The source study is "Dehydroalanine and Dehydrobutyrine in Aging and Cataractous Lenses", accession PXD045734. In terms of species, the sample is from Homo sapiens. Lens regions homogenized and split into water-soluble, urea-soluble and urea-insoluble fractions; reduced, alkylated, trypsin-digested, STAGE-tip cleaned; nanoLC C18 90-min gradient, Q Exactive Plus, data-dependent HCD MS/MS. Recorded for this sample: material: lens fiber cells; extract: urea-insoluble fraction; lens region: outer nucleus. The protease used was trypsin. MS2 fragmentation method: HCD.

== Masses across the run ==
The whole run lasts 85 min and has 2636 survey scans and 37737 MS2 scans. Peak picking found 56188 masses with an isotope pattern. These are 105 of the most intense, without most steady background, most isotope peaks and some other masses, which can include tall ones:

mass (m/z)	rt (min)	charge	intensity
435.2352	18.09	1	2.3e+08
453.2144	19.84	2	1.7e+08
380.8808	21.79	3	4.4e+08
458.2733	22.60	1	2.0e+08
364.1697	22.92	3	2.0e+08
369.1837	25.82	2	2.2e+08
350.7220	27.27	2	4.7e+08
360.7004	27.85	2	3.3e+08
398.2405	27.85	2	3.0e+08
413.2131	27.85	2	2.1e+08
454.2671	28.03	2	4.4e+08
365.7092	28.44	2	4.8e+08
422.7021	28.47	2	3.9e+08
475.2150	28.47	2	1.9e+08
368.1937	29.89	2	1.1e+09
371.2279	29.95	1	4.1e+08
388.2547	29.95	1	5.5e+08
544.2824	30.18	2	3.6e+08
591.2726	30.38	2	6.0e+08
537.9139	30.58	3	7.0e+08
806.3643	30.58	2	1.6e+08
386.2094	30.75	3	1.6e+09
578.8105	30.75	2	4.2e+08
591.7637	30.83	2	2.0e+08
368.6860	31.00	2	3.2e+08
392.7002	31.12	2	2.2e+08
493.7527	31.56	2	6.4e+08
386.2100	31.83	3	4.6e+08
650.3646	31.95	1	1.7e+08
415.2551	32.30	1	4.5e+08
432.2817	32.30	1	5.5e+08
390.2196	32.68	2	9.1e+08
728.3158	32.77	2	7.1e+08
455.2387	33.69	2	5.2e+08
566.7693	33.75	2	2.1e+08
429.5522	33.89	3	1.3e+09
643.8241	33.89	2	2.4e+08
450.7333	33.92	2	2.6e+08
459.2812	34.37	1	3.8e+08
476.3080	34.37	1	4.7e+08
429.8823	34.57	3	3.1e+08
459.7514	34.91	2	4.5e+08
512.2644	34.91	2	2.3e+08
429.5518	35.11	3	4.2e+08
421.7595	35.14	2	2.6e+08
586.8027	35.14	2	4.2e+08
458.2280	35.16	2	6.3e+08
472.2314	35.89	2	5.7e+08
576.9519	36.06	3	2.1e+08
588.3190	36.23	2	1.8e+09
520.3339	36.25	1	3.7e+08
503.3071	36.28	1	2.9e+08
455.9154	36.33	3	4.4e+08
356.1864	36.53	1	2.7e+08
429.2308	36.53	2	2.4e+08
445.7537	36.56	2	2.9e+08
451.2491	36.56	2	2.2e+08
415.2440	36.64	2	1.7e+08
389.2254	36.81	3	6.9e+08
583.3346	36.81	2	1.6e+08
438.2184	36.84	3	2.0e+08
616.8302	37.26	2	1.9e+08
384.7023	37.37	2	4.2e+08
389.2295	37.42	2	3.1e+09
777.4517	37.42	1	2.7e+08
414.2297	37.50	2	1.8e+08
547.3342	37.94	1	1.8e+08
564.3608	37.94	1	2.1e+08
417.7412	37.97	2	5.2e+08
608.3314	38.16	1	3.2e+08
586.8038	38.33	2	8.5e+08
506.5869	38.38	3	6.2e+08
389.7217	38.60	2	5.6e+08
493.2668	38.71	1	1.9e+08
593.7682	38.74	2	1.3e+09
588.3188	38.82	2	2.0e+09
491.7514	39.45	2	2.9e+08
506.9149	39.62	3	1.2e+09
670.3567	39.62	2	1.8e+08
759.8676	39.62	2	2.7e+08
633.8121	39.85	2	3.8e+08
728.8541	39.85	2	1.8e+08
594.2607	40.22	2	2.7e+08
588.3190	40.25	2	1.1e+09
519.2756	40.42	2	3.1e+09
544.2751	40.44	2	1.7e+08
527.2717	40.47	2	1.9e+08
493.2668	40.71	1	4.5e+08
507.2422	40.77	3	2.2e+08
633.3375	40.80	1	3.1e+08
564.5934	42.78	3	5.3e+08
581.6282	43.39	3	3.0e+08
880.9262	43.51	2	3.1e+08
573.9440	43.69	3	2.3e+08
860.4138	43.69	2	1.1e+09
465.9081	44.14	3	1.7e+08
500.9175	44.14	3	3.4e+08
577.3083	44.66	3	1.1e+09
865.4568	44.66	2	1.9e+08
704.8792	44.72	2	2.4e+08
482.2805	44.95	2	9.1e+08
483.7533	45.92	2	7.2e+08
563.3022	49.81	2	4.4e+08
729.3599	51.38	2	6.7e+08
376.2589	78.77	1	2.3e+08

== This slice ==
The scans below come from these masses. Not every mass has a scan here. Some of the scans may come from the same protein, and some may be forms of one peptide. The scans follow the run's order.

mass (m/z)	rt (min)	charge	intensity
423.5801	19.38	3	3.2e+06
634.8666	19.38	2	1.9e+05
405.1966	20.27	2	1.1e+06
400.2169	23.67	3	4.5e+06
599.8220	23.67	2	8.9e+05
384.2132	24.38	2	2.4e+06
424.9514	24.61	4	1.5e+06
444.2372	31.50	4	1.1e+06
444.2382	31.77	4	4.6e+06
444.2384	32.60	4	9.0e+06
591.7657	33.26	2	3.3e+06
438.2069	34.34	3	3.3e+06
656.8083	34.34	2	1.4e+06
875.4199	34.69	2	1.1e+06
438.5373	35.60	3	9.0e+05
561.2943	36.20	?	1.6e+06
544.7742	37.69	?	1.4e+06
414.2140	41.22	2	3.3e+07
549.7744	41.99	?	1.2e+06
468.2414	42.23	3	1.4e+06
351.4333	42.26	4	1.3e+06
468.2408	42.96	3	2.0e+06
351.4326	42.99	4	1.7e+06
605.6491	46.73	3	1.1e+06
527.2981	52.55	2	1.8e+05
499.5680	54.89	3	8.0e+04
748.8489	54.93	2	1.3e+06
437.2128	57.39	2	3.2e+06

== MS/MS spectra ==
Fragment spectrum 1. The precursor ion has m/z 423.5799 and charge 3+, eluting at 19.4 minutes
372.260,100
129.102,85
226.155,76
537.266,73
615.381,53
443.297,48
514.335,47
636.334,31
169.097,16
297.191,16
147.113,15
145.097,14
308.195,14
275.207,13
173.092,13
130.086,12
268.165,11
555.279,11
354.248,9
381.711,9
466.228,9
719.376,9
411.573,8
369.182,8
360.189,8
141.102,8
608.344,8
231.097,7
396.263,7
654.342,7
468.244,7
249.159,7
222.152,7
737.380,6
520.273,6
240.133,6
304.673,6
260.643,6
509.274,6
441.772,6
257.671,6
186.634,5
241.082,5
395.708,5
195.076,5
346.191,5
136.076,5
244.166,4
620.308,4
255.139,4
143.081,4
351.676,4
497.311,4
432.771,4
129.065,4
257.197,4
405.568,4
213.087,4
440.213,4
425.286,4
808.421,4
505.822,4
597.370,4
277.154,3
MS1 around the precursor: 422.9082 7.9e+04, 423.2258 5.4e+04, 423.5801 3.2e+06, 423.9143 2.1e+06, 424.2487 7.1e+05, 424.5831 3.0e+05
Proposed peptide: EEKPAVTAAPKK
Match confidence: firm
Not ruled out: none
Matched peaks: 372.260 y3, 129.102 y1-H2O, 226.155 int KP, 537.266 b5-H2O, 615.381 y6, 443.297 y4, 514.335 y5, 636.334 b6-H2O, 169.097 int PA, 297.191 int KPA, 147.113 y1, 145.097 int TA-CO, 308.195 y6²⁺, 275.207 y2, 173.092 int TA, 130.086 y1-NH3, 268.165 int PAV, 555.279 b5, 354.248 y3-H2O, 466.228 b4-H2O, 141.102 int PA-CO, 231.097 a2, 396.263 int KPAV, 654.342 b6, 249.159 y5-NH3²⁺, 222.152 y4²⁺, 737.380 b7-H2O, 240.133 int AAP, 441.772 y9²⁺, 257.671 y5²⁺, 186.634 y3²⁺, 241.082 b2-H2O, 143.081 int AA, 497.311 y5-NH3, 432.771 y9-H2O²⁺, 257.197 y2-H2O, 425.286 y4-H2O, 808.421 b8-H2O, 505.822 y10²⁺, 597.370 y6-H2O

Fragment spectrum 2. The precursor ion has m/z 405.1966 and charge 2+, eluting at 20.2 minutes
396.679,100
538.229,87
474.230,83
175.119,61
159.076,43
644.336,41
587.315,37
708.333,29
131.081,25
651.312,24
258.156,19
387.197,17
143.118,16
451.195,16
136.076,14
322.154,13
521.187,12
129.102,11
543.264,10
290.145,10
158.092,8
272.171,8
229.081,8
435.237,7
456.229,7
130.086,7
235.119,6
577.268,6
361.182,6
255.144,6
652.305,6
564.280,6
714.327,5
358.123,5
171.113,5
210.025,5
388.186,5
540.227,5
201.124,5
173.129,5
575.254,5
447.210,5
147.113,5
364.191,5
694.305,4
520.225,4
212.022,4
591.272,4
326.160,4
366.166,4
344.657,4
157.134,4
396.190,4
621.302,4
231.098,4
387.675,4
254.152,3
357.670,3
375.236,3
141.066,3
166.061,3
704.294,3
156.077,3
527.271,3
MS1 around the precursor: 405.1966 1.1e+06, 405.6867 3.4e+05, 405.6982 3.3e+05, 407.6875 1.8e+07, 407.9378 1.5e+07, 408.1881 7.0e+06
Proposed peptide: TGLSEM[+15.9949]R
Match confidence: firm
Not ruled out: none
Matched peaks: 396.679 precursor-NH3²⁺, 538.229 y4, 474.230 y4-CH4SO, 175.119 y1, 159.076 b2, 644.336 y6-CH4SO, 587.315 y5-CH4SO, 708.333 y6, 131.081 a2, 651.312 y5, 258.156 y2-CH4SO, 387.197 y3-CH4SO, 143.118 int GL-CO, 451.195 y3, 322.154 y2, 158.092 y1-NH3, 171.113 int GL, 201.124 int LS, 173.129 int LS-CO, 326.160 y5²⁺, 396.190 precursor-H2O²⁺, 254.152 b3-H2O, 141.066 b2-H2O

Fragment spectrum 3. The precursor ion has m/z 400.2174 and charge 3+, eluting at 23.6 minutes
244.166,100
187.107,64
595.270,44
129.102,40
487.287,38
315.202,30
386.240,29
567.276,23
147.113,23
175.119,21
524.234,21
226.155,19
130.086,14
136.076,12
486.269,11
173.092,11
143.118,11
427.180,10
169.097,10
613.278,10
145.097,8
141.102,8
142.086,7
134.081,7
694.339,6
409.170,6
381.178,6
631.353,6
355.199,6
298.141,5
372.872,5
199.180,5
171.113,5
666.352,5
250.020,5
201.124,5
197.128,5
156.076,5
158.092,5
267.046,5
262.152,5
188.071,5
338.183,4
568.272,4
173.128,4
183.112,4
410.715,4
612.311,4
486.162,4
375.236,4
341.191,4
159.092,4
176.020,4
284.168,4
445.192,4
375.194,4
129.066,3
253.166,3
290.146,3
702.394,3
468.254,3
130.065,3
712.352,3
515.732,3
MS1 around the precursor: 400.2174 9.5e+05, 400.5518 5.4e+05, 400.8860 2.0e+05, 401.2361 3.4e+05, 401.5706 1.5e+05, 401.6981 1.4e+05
Proposed peptide: EEK[+58.0055]PAVTAAPK
Match confidence: fair
Not ruled out: none
Matched peaks: 244.166 y2, 595.270 b5-H2O, 129.102 y1-H2O, 487.287 y5, 315.202 y3, 386.240 y4, 147.113 y1, 524.234 b4-H2O, 226.155 y2-H2O, 130.086 y1-NH3, 173.092 int TA, 143.118 int AV-CO, 427.180 b3-H2O, 169.097 int PA, 613.278 b5, 145.097 int TA-CO, 141.102 int PA-CO, 694.339 b6-H2O, 355.199 int K[+58.0055]PA, 298.141 b5-H2O²⁺, 171.113 int AV, 201.124 int VT, 173.128 int VT-CO, 183.112 int VT-H2O, 445.192 b3, 712.352 b6

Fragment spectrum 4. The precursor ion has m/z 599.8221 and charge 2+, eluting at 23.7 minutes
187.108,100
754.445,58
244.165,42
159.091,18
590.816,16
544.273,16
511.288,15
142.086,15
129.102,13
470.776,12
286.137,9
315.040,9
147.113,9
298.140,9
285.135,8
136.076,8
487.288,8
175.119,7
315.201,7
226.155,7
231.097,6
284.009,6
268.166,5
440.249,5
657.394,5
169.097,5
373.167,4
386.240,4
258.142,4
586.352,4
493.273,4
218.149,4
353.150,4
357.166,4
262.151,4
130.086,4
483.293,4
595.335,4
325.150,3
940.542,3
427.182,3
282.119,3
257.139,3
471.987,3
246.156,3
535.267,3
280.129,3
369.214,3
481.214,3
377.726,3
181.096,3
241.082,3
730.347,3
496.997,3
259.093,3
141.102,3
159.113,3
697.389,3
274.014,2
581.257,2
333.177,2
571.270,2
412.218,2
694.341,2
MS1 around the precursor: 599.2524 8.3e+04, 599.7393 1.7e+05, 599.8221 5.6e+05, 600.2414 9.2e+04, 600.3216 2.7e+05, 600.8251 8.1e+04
Proposed peptide: EEK[+58.0055]PAVTAAPK
Match confidence: fair
Not ruled out: none
Matched peaks: 754.445 y8, 244.165 y2, 590.816 precursor-H2O²⁺, 511.288 int PAVTAA, 129.102 y1-H2O, 470.776 y9²⁺, 147.113 y1, 298.140 b5-H2O²⁺, 487.288 y5, 315.201 y3, 226.155 y2-H2O, 231.097 a2, 268.166 int PAV, 440.249 int PAVTA, 657.394 y7, 386.240 y4, 586.352 y6, 130.086 y1-NH3, 940.542 y9, 427.182 b3-H2O, 369.214 y4-NH3, 377.726 y8²⁺, 241.082 b2-H2O, 259.093 b2, 694.341 b6-H2O

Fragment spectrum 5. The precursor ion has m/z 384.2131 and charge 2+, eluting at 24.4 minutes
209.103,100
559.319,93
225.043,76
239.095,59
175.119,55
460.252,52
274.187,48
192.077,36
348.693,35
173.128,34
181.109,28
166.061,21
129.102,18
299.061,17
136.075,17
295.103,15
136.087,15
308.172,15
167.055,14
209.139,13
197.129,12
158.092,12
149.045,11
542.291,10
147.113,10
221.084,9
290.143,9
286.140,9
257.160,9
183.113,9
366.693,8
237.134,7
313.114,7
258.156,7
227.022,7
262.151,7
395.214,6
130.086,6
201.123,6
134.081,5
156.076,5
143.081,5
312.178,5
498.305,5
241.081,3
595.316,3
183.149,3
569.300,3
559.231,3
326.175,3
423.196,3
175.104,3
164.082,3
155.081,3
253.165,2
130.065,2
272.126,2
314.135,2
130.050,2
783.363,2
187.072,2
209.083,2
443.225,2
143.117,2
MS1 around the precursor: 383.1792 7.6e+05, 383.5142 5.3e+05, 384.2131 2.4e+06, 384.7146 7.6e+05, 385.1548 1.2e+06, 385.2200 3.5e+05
Proposed peptide: AHVGEVR
Match confidence: firm
Not ruled out: none
Matched peaks: 209.103 b2, 559.319 y5, 175.119 y1, 460.252 y4, 274.187 y2, 348.693 y6²⁺, 181.109 a2, 308.172 b3, 209.139 int HV-CO, 158.092 y1-NH3, 542.291 y5-NH3, 286.140 int VGE, 257.160 y2-NH3, 237.134 int HV, 423.196 int HVGE, 187.072 int GE, 443.225 y4-NH3

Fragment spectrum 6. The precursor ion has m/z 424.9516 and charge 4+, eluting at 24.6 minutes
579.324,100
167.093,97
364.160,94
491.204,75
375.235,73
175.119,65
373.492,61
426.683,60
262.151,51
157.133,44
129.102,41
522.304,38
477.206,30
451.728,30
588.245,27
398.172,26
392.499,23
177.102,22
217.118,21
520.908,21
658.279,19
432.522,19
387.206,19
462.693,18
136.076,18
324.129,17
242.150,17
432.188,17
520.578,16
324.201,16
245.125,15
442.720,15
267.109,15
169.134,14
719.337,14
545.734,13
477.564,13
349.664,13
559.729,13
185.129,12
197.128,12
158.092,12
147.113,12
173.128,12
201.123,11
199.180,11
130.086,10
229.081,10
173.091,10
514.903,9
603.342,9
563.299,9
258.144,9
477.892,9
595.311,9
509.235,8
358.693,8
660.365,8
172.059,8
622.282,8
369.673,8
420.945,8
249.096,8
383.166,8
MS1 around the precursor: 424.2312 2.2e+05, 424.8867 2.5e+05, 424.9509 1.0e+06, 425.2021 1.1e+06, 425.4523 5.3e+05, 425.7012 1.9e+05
Proposed peptide: HEERQDEH[+57.0215]GFISR
Match confidence: fair
Not ruled out: HEERQDE[+57.0215]HGFISR - speculative
Matched peaks (best match): 579.324 y5, 375.235 y3, 175.119 y1, 373.492 b8³⁺, 262.151 y2, 522.304 y4, 451.728 y7²⁺, 588.245 b9²⁺, 398.172 b6²⁺, 392.499 b9³⁺, 520.908 y12³⁺ iso1, 387.206 y6²⁺, 462.693 b7²⁺, 324.129 int EH[+57.0215], 520.578 y12³⁺, 245.125 y2-NH3, 442.720 y7-H2O²⁺, 267.109 b2, 477.564 y11³⁺, 559.729 b8²⁺, 158.092 y1-NH3, 173.128 int IS-CO, 201.123 int IS, 249.096 b2-H2O

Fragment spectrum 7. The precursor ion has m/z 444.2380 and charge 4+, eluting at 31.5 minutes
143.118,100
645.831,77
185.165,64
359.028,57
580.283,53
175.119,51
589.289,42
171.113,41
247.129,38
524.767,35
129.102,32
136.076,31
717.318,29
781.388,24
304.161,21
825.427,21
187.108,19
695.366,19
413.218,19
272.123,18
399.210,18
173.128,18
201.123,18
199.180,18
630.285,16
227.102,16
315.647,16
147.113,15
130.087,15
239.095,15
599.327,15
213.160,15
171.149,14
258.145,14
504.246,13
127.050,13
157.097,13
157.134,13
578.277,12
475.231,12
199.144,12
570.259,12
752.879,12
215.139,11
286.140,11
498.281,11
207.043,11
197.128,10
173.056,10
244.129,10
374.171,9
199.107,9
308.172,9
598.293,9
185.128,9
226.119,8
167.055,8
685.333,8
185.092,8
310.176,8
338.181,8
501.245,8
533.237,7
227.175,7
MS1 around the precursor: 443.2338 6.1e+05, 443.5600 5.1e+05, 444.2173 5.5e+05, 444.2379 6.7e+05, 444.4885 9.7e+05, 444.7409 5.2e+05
Proposed peptide: VLGDVIEVH[+57.0215]GKHEER
Match confidence: tentative
Not ruled out: VLGDVIEVHGK[+57.0215]HEER - speculative
Matched peaks (best match): 645.831 y10²⁺, 185.165 a2, 580.283 y9-H2O²⁺, 175.119 y1, 589.289 y9²⁺, 524.767 y8²⁺, 781.388 y13²⁺, 304.161 y2, 695.366 y11²⁺, 272.123 int GDV, 213.160 b2, 475.231 y7²⁺, 570.259 y4, 752.879 y12²⁺, 286.140 int LGD

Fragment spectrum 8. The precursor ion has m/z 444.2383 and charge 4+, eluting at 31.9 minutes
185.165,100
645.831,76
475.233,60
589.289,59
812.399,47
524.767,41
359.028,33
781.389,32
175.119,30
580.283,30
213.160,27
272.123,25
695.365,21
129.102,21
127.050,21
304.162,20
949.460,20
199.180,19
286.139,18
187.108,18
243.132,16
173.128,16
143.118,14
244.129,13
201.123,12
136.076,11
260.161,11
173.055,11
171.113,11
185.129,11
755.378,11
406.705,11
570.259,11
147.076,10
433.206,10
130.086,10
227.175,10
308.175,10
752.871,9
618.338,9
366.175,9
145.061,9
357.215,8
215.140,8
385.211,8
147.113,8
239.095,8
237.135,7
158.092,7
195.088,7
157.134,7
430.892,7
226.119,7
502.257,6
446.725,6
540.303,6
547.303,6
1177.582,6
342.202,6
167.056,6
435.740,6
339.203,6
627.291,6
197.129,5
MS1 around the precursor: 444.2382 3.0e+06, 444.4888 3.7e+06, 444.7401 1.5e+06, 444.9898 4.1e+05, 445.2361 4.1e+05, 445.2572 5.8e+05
Proposed peptide: VLGDVIEVHGK[+57.0215]HEER
Match confidence: speculative
Not ruled out: VLGDVIEVHGKH[+57.0215]EER - speculative
Matched peaks (best match): 185.165 a2, 645.831 y10²⁺, 475.233 y7²⁺, 589.289 y9²⁺, 812.399 y6, 524.767 y8²⁺, 781.389 y13²⁺, 175.119 y1, 580.283 y9-H2O²⁺, 213.160 b2, 272.123 int GDV, 695.365 y11²⁺, 304.162 y2, 949.460 y7, 286.139 int LGD, 243.132 int IE, 143.118 int LG-CO, 173.055 int GD, 171.113 int LG, 755.378 y5, 406.705 y6²⁺, 570.259 y4, 433.206 y3, 752.871 y12²⁺, 366.175 int EVH, 145.061 int GD-CO, 357.215 a4, 215.140 int IE-CO, 385.211 b4, 237.135 int VH, 158.092 y1-NH3, 195.088 int HG, 430.892 y10³⁺, 502.257 y12³⁺, 342.202 int VIE

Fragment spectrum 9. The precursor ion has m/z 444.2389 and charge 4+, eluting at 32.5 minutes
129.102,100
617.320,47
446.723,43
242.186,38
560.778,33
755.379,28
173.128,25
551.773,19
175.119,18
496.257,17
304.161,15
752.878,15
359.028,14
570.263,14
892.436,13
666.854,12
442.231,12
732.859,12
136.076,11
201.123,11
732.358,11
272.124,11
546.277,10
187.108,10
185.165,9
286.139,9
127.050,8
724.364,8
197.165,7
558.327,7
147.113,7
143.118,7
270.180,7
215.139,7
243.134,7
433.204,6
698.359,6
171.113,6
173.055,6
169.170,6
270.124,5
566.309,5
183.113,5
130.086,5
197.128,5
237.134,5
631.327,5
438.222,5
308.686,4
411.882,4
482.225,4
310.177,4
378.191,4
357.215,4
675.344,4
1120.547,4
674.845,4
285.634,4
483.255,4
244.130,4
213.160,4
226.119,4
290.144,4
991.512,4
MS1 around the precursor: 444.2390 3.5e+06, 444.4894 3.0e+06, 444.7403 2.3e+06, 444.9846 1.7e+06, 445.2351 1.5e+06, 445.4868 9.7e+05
Proposed peptide: [+57.0215]-VLGDVIEVHGKHEER
Match confidence: tentative
Not ruled out: none
Matched peaks: 129.102 a1, 617.320 y10²⁺, 446.723 y7²⁺, 242.186 a2, 560.778 y9²⁺, 755.379 y6, 551.773 y9-H2O²⁺, 175.119 y1, 496.257 y8²⁺, 304.161 y2, 752.878 y13²⁺, 570.263 y4, 892.436 y7, 666.854 y11²⁺, 442.231 b4, 272.124 int GDV, 185.165 int VI-CO, 286.139 int LGD, 724.364 y12²⁺, 143.118 int LG-CO, 270.180 b2, 215.139 int IE-CO, 243.134 int IE, 433.204 y3, 698.359 y5, 171.113 int LG, 173.055 int GD, 237.134 int VH, 411.882 y10³⁺, 378.191 y6²⁺, 1120.547 y9, 285.634 y4²⁺, 213.160 int VI, 991.512 y8

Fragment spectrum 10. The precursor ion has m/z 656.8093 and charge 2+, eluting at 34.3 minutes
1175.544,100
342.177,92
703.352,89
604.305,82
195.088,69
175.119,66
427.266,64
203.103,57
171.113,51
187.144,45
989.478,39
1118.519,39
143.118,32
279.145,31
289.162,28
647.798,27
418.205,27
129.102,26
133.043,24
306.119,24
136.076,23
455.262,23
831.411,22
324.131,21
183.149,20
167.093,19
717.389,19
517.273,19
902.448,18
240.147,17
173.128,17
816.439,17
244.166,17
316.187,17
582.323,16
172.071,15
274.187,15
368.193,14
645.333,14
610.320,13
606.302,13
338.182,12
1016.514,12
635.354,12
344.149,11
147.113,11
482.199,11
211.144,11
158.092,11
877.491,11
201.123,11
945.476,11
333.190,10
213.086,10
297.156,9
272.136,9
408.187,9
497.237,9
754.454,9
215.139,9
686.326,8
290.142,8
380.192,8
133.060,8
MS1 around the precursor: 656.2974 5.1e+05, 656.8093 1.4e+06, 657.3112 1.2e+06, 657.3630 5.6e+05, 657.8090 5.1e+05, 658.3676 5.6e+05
Proposed peptide: HGESAWNLENR
Match confidence: firm
Not ruled out: none
Matched peaks: 1175.544 y10, 195.088 b2, 175.119 y1, 989.478 y8, 1118.519 y9, 289.162 y2, 647.798 precursor-H2O²⁺, 418.205 y3, 306.119 b3-H2O, 831.411 y6, 324.131 b3, 167.093 a2, 902.448 y7, 645.333 y5, 482.199 b5, 158.092 y1-NH3, 272.136 y2-NH3

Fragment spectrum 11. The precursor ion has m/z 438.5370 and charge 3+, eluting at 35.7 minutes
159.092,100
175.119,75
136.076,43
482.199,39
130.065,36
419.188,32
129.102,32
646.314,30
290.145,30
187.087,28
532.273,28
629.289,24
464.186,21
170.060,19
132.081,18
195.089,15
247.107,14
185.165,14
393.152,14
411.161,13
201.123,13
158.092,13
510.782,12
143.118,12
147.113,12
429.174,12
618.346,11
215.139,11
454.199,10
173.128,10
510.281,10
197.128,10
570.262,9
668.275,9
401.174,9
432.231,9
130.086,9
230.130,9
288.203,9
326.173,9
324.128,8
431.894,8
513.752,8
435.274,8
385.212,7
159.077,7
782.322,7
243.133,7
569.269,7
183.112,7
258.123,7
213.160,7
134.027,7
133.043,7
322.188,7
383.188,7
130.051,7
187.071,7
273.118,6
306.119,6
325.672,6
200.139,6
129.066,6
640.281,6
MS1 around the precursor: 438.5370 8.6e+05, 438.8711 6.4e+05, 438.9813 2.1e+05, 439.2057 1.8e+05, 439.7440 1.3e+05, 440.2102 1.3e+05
Relative to scan 10, the neutral mass is about 0.99 Da heavier. The peaks in common include that scan's b2, b3, b5 and y1. Moved by the same mass: scan 10's y2 to 290.145, y3 to 419.188, y5 to 646.314.
Proposed peptide: HGESAWNLEN[+0.9840]R
Match confidence: firm
Not ruled out: none
Matched peaks: 159.092 imm. W, 175.119 y1, 482.199 b5, 419.188 y3, 646.314 y5, 290.145 y2, 532.273 y4, 629.289 y5-NH3, 464.186 b5-H2O, 195.089 b2, 393.152 b4-H2O, 411.161 b4, 158.092 y1-NH3, 215.139 int LE-CO, 668.275 b6, 401.174 y3-H2O, 324.128 b3, 159.077 int SA, 782.322 b7, 243.133 int LE, 258.123 y4-NH3²⁺, 187.071 int GE, 273.118 y2-NH3, 306.119 b3-H2O, 640.281 a6

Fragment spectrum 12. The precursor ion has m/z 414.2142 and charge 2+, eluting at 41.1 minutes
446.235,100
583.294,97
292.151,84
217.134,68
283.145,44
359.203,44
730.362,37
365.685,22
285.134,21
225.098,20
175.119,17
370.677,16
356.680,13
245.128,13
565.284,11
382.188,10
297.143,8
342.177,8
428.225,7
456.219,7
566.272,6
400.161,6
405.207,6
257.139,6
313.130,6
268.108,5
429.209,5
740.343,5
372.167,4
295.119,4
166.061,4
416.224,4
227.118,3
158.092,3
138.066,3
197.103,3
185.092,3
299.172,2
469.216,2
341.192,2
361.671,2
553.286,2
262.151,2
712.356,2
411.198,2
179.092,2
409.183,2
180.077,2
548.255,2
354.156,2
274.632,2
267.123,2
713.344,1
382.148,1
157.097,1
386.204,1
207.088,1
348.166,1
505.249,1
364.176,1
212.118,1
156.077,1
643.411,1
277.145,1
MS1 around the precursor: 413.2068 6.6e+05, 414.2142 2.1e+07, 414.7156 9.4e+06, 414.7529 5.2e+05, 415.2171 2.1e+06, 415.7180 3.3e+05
Proposed peptide: PFHSPSR
Match confidence: firm
Not ruled out: none
Matched peaks: 446.235 y4, 583.294 y5, 292.151 y5²⁺, 217.134 a2, 283.145 y5-H2O²⁺, 359.203 y3, 730.362 y6, 365.685 y6²⁺, 285.134 int FH, 225.098 int HS, 175.119 y1, 356.680 y6-H2O²⁺, 245.128 b2, 565.284 y5-H2O, 382.188 b3, 342.177 y3-NH3, 428.225 y4-H2O, 566.272 b5, 405.207 precursor-H2O²⁺, 257.139 int FH-CO, 429.209 y4-NH3, 372.167 int FHS, 227.118 b2-H2O, 158.092 y1-NH3, 197.103 int HS-CO, 185.092 int SP, 469.216 b4, 341.192 y3-H2O, 262.151 y2, 712.356 y6-H2O, 409.183 int HSPS, 354.156 int FHS-H2O, 274.632 b5-H2O²⁺, 157.097 int SP-CO, 207.088 int HS-H2O, 364.176 b3-H2O

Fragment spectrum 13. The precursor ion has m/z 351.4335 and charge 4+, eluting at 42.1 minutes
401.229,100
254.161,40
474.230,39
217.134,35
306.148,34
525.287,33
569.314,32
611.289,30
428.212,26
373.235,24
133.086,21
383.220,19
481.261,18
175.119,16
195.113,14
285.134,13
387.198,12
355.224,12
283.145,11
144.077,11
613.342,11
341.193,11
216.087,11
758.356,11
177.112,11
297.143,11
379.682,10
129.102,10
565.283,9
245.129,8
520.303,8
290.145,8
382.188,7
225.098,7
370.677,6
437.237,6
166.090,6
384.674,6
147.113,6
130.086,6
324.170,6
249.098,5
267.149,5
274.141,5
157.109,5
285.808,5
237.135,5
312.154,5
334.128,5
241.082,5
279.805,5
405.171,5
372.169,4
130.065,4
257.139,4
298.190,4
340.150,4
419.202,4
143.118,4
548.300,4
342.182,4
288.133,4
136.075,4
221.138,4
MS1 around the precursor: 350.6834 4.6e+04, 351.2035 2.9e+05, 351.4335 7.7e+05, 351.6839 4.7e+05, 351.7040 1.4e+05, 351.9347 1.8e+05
Proposed peptide: RPFFPFHSPS[+27.9949]R
Match confidence: good
Not ruled out: none
Matched peaks: 401.229 b3, 254.161 b2, 474.230 y4, 217.134 int PF-CO, 306.148 y5²⁺, 611.289 y5, 428.212 y7²⁺, 373.235 a3, 383.220 b3-H2O, 175.119 y1, 285.134 int FH, 387.198 y3, 758.356 y6, 297.143 y5-H2O²⁺, 379.682 y6²⁺, 245.129 int PF, 520.303 a4, 290.145 y2, 382.188 int PFH, 225.098 int HS, 370.677 y6-H2O²⁺, 157.109 y1-H2O, 285.808 y7³⁺, 237.135 b2-NH3, 372.169 int FHS, 257.139 int FH-CO, 419.202 y7-H2O²⁺, 548.300 b4

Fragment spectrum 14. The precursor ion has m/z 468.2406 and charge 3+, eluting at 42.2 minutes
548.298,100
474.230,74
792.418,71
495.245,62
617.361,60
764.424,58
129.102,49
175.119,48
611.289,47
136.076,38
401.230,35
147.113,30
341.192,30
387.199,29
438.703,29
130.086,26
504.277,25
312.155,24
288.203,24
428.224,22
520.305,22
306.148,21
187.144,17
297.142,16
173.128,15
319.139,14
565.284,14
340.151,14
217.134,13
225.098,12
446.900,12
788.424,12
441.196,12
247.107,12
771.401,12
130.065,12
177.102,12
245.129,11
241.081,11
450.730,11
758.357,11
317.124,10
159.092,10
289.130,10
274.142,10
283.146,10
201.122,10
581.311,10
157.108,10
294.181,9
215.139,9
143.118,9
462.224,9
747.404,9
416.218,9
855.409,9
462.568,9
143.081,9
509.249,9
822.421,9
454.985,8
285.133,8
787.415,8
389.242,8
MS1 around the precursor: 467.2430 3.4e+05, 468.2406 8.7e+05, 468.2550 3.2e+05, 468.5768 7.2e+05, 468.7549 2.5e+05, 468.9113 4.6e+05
The same neutral mass as scan 13, at another charge and at about the same time. The peaks in common include scan 13's b3, b4, y1, y3, y4, y5, y5²⁺ and y6.
Proposed peptide: RPFFPFHSPS[+27.9949]R
Match confidence: fair
Not ruled out: RPFFPFHS[+27.9949]PSR - speculative
Matched peaks (best match): 548.298 b4, 474.230 y4, 792.418 b6, 764.424 a6, 175.119 y1, 611.289 y5, 401.230 b3, 387.199 y3, 520.305 a4, 306.148 y5²⁺, 297.142 y5-H2O²⁺, 758.357 y6, 157.108 y1-H2O, 855.409 y7, 462.568 precursor-NH3³⁺

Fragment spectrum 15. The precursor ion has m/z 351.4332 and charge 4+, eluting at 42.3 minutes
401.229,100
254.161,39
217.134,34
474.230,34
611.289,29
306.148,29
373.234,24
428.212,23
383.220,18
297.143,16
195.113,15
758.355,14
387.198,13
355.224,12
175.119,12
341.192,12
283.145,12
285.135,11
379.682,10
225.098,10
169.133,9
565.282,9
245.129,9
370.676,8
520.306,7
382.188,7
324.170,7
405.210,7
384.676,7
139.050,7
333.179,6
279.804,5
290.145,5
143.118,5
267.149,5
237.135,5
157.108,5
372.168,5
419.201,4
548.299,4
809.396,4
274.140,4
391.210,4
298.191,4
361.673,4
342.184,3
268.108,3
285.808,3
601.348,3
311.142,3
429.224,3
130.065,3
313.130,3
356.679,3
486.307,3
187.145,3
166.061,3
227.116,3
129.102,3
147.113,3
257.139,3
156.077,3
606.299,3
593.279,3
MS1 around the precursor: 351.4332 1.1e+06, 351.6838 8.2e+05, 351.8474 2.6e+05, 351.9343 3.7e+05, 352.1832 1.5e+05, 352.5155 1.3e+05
Same precursor as scan 13 and at about the same time. Recurring here: that scan's y3, y4, y5, y5²⁺, y6, y6²⁺, y7²⁺ and y7³⁺.
Proposed peptide: RPFFPFHSPS[+27.9949]R
Match confidence: good
Not ruled out: none
Matched peaks: 401.229 b3, 254.161 b2, 217.134 int PF-CO, 474.230 y4, 611.289 y5, 306.148 y5²⁺, 373.234 a3, 428.212 y7²⁺, 383.220 b3-H2O, 297.143 y5-H2O²⁺, 758.355 y6, 387.198 y3, 175.119 y1, 285.135 int FH, 379.682 y6²⁺, 225.098 int HS, 245.129 int PF, 370.676 y6-H2O²⁺, 520.306 a4, 382.188 int PFH, 290.145 y2, 237.135 b2-NH3, 157.108 y1-H2O, 372.168 int FHS, 419.201 y7-H2O²⁺, 548.299 b4, 285.808 y7³⁺, 257.139 int FH-CO, 593.279 y5-H2O

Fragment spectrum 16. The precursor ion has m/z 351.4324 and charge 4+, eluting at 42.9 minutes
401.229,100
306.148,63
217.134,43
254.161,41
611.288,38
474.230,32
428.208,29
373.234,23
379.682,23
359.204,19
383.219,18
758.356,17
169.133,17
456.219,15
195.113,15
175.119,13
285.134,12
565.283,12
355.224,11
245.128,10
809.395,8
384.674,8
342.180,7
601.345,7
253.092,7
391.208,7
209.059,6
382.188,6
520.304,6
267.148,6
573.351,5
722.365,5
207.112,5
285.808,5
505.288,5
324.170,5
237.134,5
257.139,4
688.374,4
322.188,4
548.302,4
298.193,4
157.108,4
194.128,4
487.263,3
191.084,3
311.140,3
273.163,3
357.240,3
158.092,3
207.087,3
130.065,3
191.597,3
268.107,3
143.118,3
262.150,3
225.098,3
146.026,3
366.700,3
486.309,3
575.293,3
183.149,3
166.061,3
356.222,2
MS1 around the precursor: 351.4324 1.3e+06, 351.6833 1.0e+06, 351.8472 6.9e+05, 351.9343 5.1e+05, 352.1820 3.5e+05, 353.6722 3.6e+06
The same precursor as scan 15. A modification may sit on another residue here, which would move the fragments between the two sites. The peaks in common include that scan's y1, y4, y5, y5²⁺, y6, y6²⁺, y7²⁺ and y7³⁺.
Proposed peptide: RPFFPFHS[+27.9949]PSR
Match confidence: good
Not ruled out: none
Matched peaks: 401.229 b3, 306.148 y5²⁺, 217.134 int PF-CO, 254.161 b2, 611.288 y5, 474.230 y4, 428.208 y7²⁺, 373.234 a3, 379.682 y6²⁺, 359.204 y3, 383.219 b3-H2O, 758.356 y6, 456.219 y4-H2O, 175.119 y1, 285.134 int FH, 245.128 int PF, 342.180 y3-NH3, 253.092 int HS[+27.9949], 382.188 int PFH, 520.304 a4, 285.808 y7³⁺, 237.134 b2-NH3, 257.139 int FH-CO, 548.302 b4, 157.108 y1-H2O, 158.092 y1-NH3, 262.150 y2, 225.098 int HS[+27.9949]-CO

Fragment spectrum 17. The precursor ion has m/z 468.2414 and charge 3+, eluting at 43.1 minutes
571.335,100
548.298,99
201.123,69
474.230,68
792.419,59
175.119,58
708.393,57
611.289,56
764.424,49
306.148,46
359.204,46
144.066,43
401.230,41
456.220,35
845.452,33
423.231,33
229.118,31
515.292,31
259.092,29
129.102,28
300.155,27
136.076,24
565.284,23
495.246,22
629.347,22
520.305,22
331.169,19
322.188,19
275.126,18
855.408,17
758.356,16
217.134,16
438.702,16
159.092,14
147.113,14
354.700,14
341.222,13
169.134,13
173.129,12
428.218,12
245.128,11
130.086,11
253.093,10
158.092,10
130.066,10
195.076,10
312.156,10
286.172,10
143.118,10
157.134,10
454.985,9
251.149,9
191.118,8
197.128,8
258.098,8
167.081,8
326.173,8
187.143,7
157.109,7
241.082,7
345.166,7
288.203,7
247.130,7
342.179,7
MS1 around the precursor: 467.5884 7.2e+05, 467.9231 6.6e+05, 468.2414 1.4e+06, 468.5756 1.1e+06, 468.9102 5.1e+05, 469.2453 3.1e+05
The same neutral mass as scan 15, in a different charge state. A modification may sit on another residue here, which would move the fragments between the two sites. Shared peaks include that scan's b3, b4, y1, y4, y5, y5²⁺ and y6.
Proposed peptide: RPFFPFHS[+27.9949]PSR
Match confidence: good
Not ruled out: none
Matched peaks: 548.298 b4, 474.230 y4, 792.419 b6, 175.119 y1, 611.289 y5, 764.424 a6, 306.148 y5²⁺, 359.204 y3, 401.230 b3, 456.220 y4-H2O, 520.305 a4, 855.408 y7, 758.356 y6, 158.092 y1-NH3, 157.109 y1-H2O, 342.179 y3-NH3

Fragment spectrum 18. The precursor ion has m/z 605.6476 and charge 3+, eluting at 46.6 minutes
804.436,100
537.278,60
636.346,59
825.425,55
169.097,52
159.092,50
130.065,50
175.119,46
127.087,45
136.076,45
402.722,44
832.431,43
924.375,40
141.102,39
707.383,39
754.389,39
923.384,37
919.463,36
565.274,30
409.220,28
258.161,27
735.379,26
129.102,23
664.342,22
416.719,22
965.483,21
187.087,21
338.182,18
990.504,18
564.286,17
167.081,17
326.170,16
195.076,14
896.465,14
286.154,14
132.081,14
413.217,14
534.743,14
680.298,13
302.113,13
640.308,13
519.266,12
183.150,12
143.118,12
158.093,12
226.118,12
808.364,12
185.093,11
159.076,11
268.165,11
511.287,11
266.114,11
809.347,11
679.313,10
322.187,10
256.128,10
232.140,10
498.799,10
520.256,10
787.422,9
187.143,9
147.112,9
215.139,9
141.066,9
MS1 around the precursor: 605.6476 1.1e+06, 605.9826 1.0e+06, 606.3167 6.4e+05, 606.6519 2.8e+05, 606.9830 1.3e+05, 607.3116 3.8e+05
Proposed peptide: LM[+15.9949]DALKHASNMLGELR
Match confidence: speculative
Not ruled out: none
Matched peaks: 825.425 b7, 175.119 y1, 832.431 y7, 919.463 y8, 416.719 y7²⁺, 965.483 b9-H2O, 990.504 y9, 564.286 y10²⁺, 896.465 b8, 413.217 b7²⁺, 158.093 y1-NH3

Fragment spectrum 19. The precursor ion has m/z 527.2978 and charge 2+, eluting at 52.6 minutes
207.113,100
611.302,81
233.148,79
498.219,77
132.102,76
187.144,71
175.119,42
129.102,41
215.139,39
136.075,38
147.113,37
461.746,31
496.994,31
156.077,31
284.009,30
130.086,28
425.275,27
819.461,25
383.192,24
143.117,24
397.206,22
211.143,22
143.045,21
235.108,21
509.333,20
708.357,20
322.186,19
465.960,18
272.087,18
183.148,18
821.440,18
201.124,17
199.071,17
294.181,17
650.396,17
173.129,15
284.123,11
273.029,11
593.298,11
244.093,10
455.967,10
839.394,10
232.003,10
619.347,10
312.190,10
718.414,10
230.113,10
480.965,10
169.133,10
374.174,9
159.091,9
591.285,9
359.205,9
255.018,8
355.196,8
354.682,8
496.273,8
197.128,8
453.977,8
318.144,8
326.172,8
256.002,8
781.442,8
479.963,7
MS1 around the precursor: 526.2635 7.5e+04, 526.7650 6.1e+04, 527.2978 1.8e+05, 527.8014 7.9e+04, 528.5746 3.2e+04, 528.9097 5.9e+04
Proposed peptide: IPADVDPLTI
Match confidence: firm
Not ruled out: none
Matched peaks: 611.302 b6, 233.148 y2, 498.219 int PADVD, 132.102 y1, 215.139 y2-H2O, 425.275 y4-H2O, 383.192 int PADV, 397.206 b4, 211.143 b2, 708.357 b7, 183.148 a2, 821.440 b8, 294.181 int PLT-H2O, 284.123 int PAD, 593.298 b6-H2O, 312.190 int PLT, 496.273 b5, 326.172 int DPL

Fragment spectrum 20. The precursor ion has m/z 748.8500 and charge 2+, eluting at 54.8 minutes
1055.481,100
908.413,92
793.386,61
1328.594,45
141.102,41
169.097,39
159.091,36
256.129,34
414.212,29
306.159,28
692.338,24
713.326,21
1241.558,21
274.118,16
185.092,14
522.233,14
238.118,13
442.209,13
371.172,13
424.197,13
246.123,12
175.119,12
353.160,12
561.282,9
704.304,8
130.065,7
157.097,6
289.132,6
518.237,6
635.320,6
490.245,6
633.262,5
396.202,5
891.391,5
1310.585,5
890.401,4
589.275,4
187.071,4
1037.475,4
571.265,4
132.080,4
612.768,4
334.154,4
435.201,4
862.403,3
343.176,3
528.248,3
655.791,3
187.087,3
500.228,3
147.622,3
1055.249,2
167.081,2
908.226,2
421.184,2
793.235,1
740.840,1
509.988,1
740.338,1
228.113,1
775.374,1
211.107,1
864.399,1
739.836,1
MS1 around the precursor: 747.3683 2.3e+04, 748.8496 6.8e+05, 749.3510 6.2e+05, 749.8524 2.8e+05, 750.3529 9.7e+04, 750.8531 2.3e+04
Proposed peptide: APSWFDTGLSEMR
Match confidence: firm
Not ruled out: none
Matched peaks: 1055.481 y9, 908.413 y8, 793.386 y7, 1328.594 y11, 141.102 a2, 169.097 b2, 159.091 imm. W, 256.129 b3, 414.212 a4, 306.159 y2, 692.338 y6, 713.326 y12²⁺, 1241.558 y10, 274.118 int SW, 185.092 int PS, 522.233 y4, 238.118 b3-H2O, 442.209 b4, 371.172 int PSW, 424.197 b4-H2O, 246.123 int SW-CO, 175.119 y1, 353.160 int PSW-H2O, 561.282 a5, 704.304 b6, 157.097 int PS-CO, 289.132 y2-NH3, 518.237 int PSWF, 635.320 y5, 633.262 int PSWFD, 891.391 y8-NH3, 1310.585 y11-H2O, 890.401 y8-H2O, 589.275 b5, 1037.475 y9-H2O, 571.265 b5-H2O, 612.768 y10-NH3²⁺, 334.154 int WF, 435.201 y3, 528.248 y9²⁺, 655.791 y11-H2O²⁺, 167.081 int PS-H2O, 421.184 int SWF, 740.840 precursor-NH3²⁺ iso1, 740.338 precursor-NH3²⁺, 775.374 y7-H2O, 739.836 precursor-H2O²⁺

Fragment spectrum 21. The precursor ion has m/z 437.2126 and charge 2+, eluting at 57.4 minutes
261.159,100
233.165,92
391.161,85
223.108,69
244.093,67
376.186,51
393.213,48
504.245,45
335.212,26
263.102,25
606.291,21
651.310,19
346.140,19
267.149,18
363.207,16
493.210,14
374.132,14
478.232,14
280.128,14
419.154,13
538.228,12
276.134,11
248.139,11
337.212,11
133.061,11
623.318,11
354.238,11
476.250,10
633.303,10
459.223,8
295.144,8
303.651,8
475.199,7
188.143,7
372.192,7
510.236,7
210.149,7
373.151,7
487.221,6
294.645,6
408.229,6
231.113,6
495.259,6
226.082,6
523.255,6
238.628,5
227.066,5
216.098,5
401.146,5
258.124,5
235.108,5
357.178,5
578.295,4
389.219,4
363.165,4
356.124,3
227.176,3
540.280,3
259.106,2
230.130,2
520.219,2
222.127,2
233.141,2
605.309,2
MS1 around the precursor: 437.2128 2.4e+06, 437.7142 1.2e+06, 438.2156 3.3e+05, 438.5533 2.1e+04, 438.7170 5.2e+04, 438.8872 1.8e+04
Proposed peptide: LFDQFFG
Match confidence: fair
Not ruled out: none
Matched peaks: 261.159 b2, 233.165 a2, 391.161 int FDQ, 223.108 y2, 376.186 b3, 504.245 b4, 651.310 b5, 538.228 int FDQF, 623.318 a5, 476.250 a4, 633.303 b5-H2O, 487.221 b4-NH3

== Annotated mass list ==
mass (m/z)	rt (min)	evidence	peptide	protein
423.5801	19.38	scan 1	EEKPAVTAAPKK	CRYAB
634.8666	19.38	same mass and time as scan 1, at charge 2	EEKPAVTAAPKK	CRYAB
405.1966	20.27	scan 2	TGLSEM[+15.9949]R	CRYAB
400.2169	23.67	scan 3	EEK[+58.0055]PAVTAAPK (uncertain)	CRYAB, if the peptide is right
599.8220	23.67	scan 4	EEK[+58.0055]PAVTAAPK (uncertain)	CRYAB, if the peptide is right
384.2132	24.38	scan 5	AHVGEVR	SERPINB9
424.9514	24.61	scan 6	HEERQDEH[+57.0215]GFISR (uncertain)	CRYAB, if the peptide is right
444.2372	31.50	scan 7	VLGDVIEVH[+57.0215]GKHEER (only a guess)	CRYAB, if the peptide is right
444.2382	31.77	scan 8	VLGDVIEVHGK[+57.0215]HEER (only a guess)	CRYAB, if the peptide is right
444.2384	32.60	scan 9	[+57.0215]-VLGDVIEVHGKHEER (uncertain)	CRYAB, if the peptide is right
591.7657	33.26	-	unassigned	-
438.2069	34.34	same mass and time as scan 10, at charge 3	HGESAWNLENR	PGAM1
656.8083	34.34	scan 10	HGESAWNLENR	PGAM1
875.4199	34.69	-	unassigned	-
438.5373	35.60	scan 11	HGESAWNLEN[+0.9840]R	PGAM1
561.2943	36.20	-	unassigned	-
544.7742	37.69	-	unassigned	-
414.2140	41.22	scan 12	PFHSPSR	CRYAB
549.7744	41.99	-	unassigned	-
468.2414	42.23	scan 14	RPFFPFHSPS[+27.9949]R (site uncertain)	CRYAB
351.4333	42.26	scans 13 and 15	RPFFPFHSPS[+27.9949]R	CRYAB
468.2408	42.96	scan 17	RPFFPFHS[+27.9949]PSR	CRYAB
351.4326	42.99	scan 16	RPFFPFHS[+27.9949]PSR	CRYAB
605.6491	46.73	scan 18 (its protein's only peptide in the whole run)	LM[+15.9949]DALKHASNMLGELR (only a guess)	VPS35, if the peptide is right (rests on one peptide)
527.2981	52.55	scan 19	IPADVDPLTI	CRYAB
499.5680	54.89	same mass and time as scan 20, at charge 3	APSWFDTGLSEMR	CRYAB
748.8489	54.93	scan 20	APSWFDTGLSEMR	CRYAB
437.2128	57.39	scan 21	LFDQFFG (uncertain)	CRYAB (or a close relative), if the peptide is right

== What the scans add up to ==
- Scans 1, 2, 12, 13, 14, 15, 16, 17, 19 and 20: 6 peptides of Alpha-crystallin B chain (CRYAB, P02511). These scans cover residues 12-22, 57-69, 124-133 and 164-175 of its 175 residues. Scans 3, 4, 6, 7, 8, 9 and 21 may belong here too.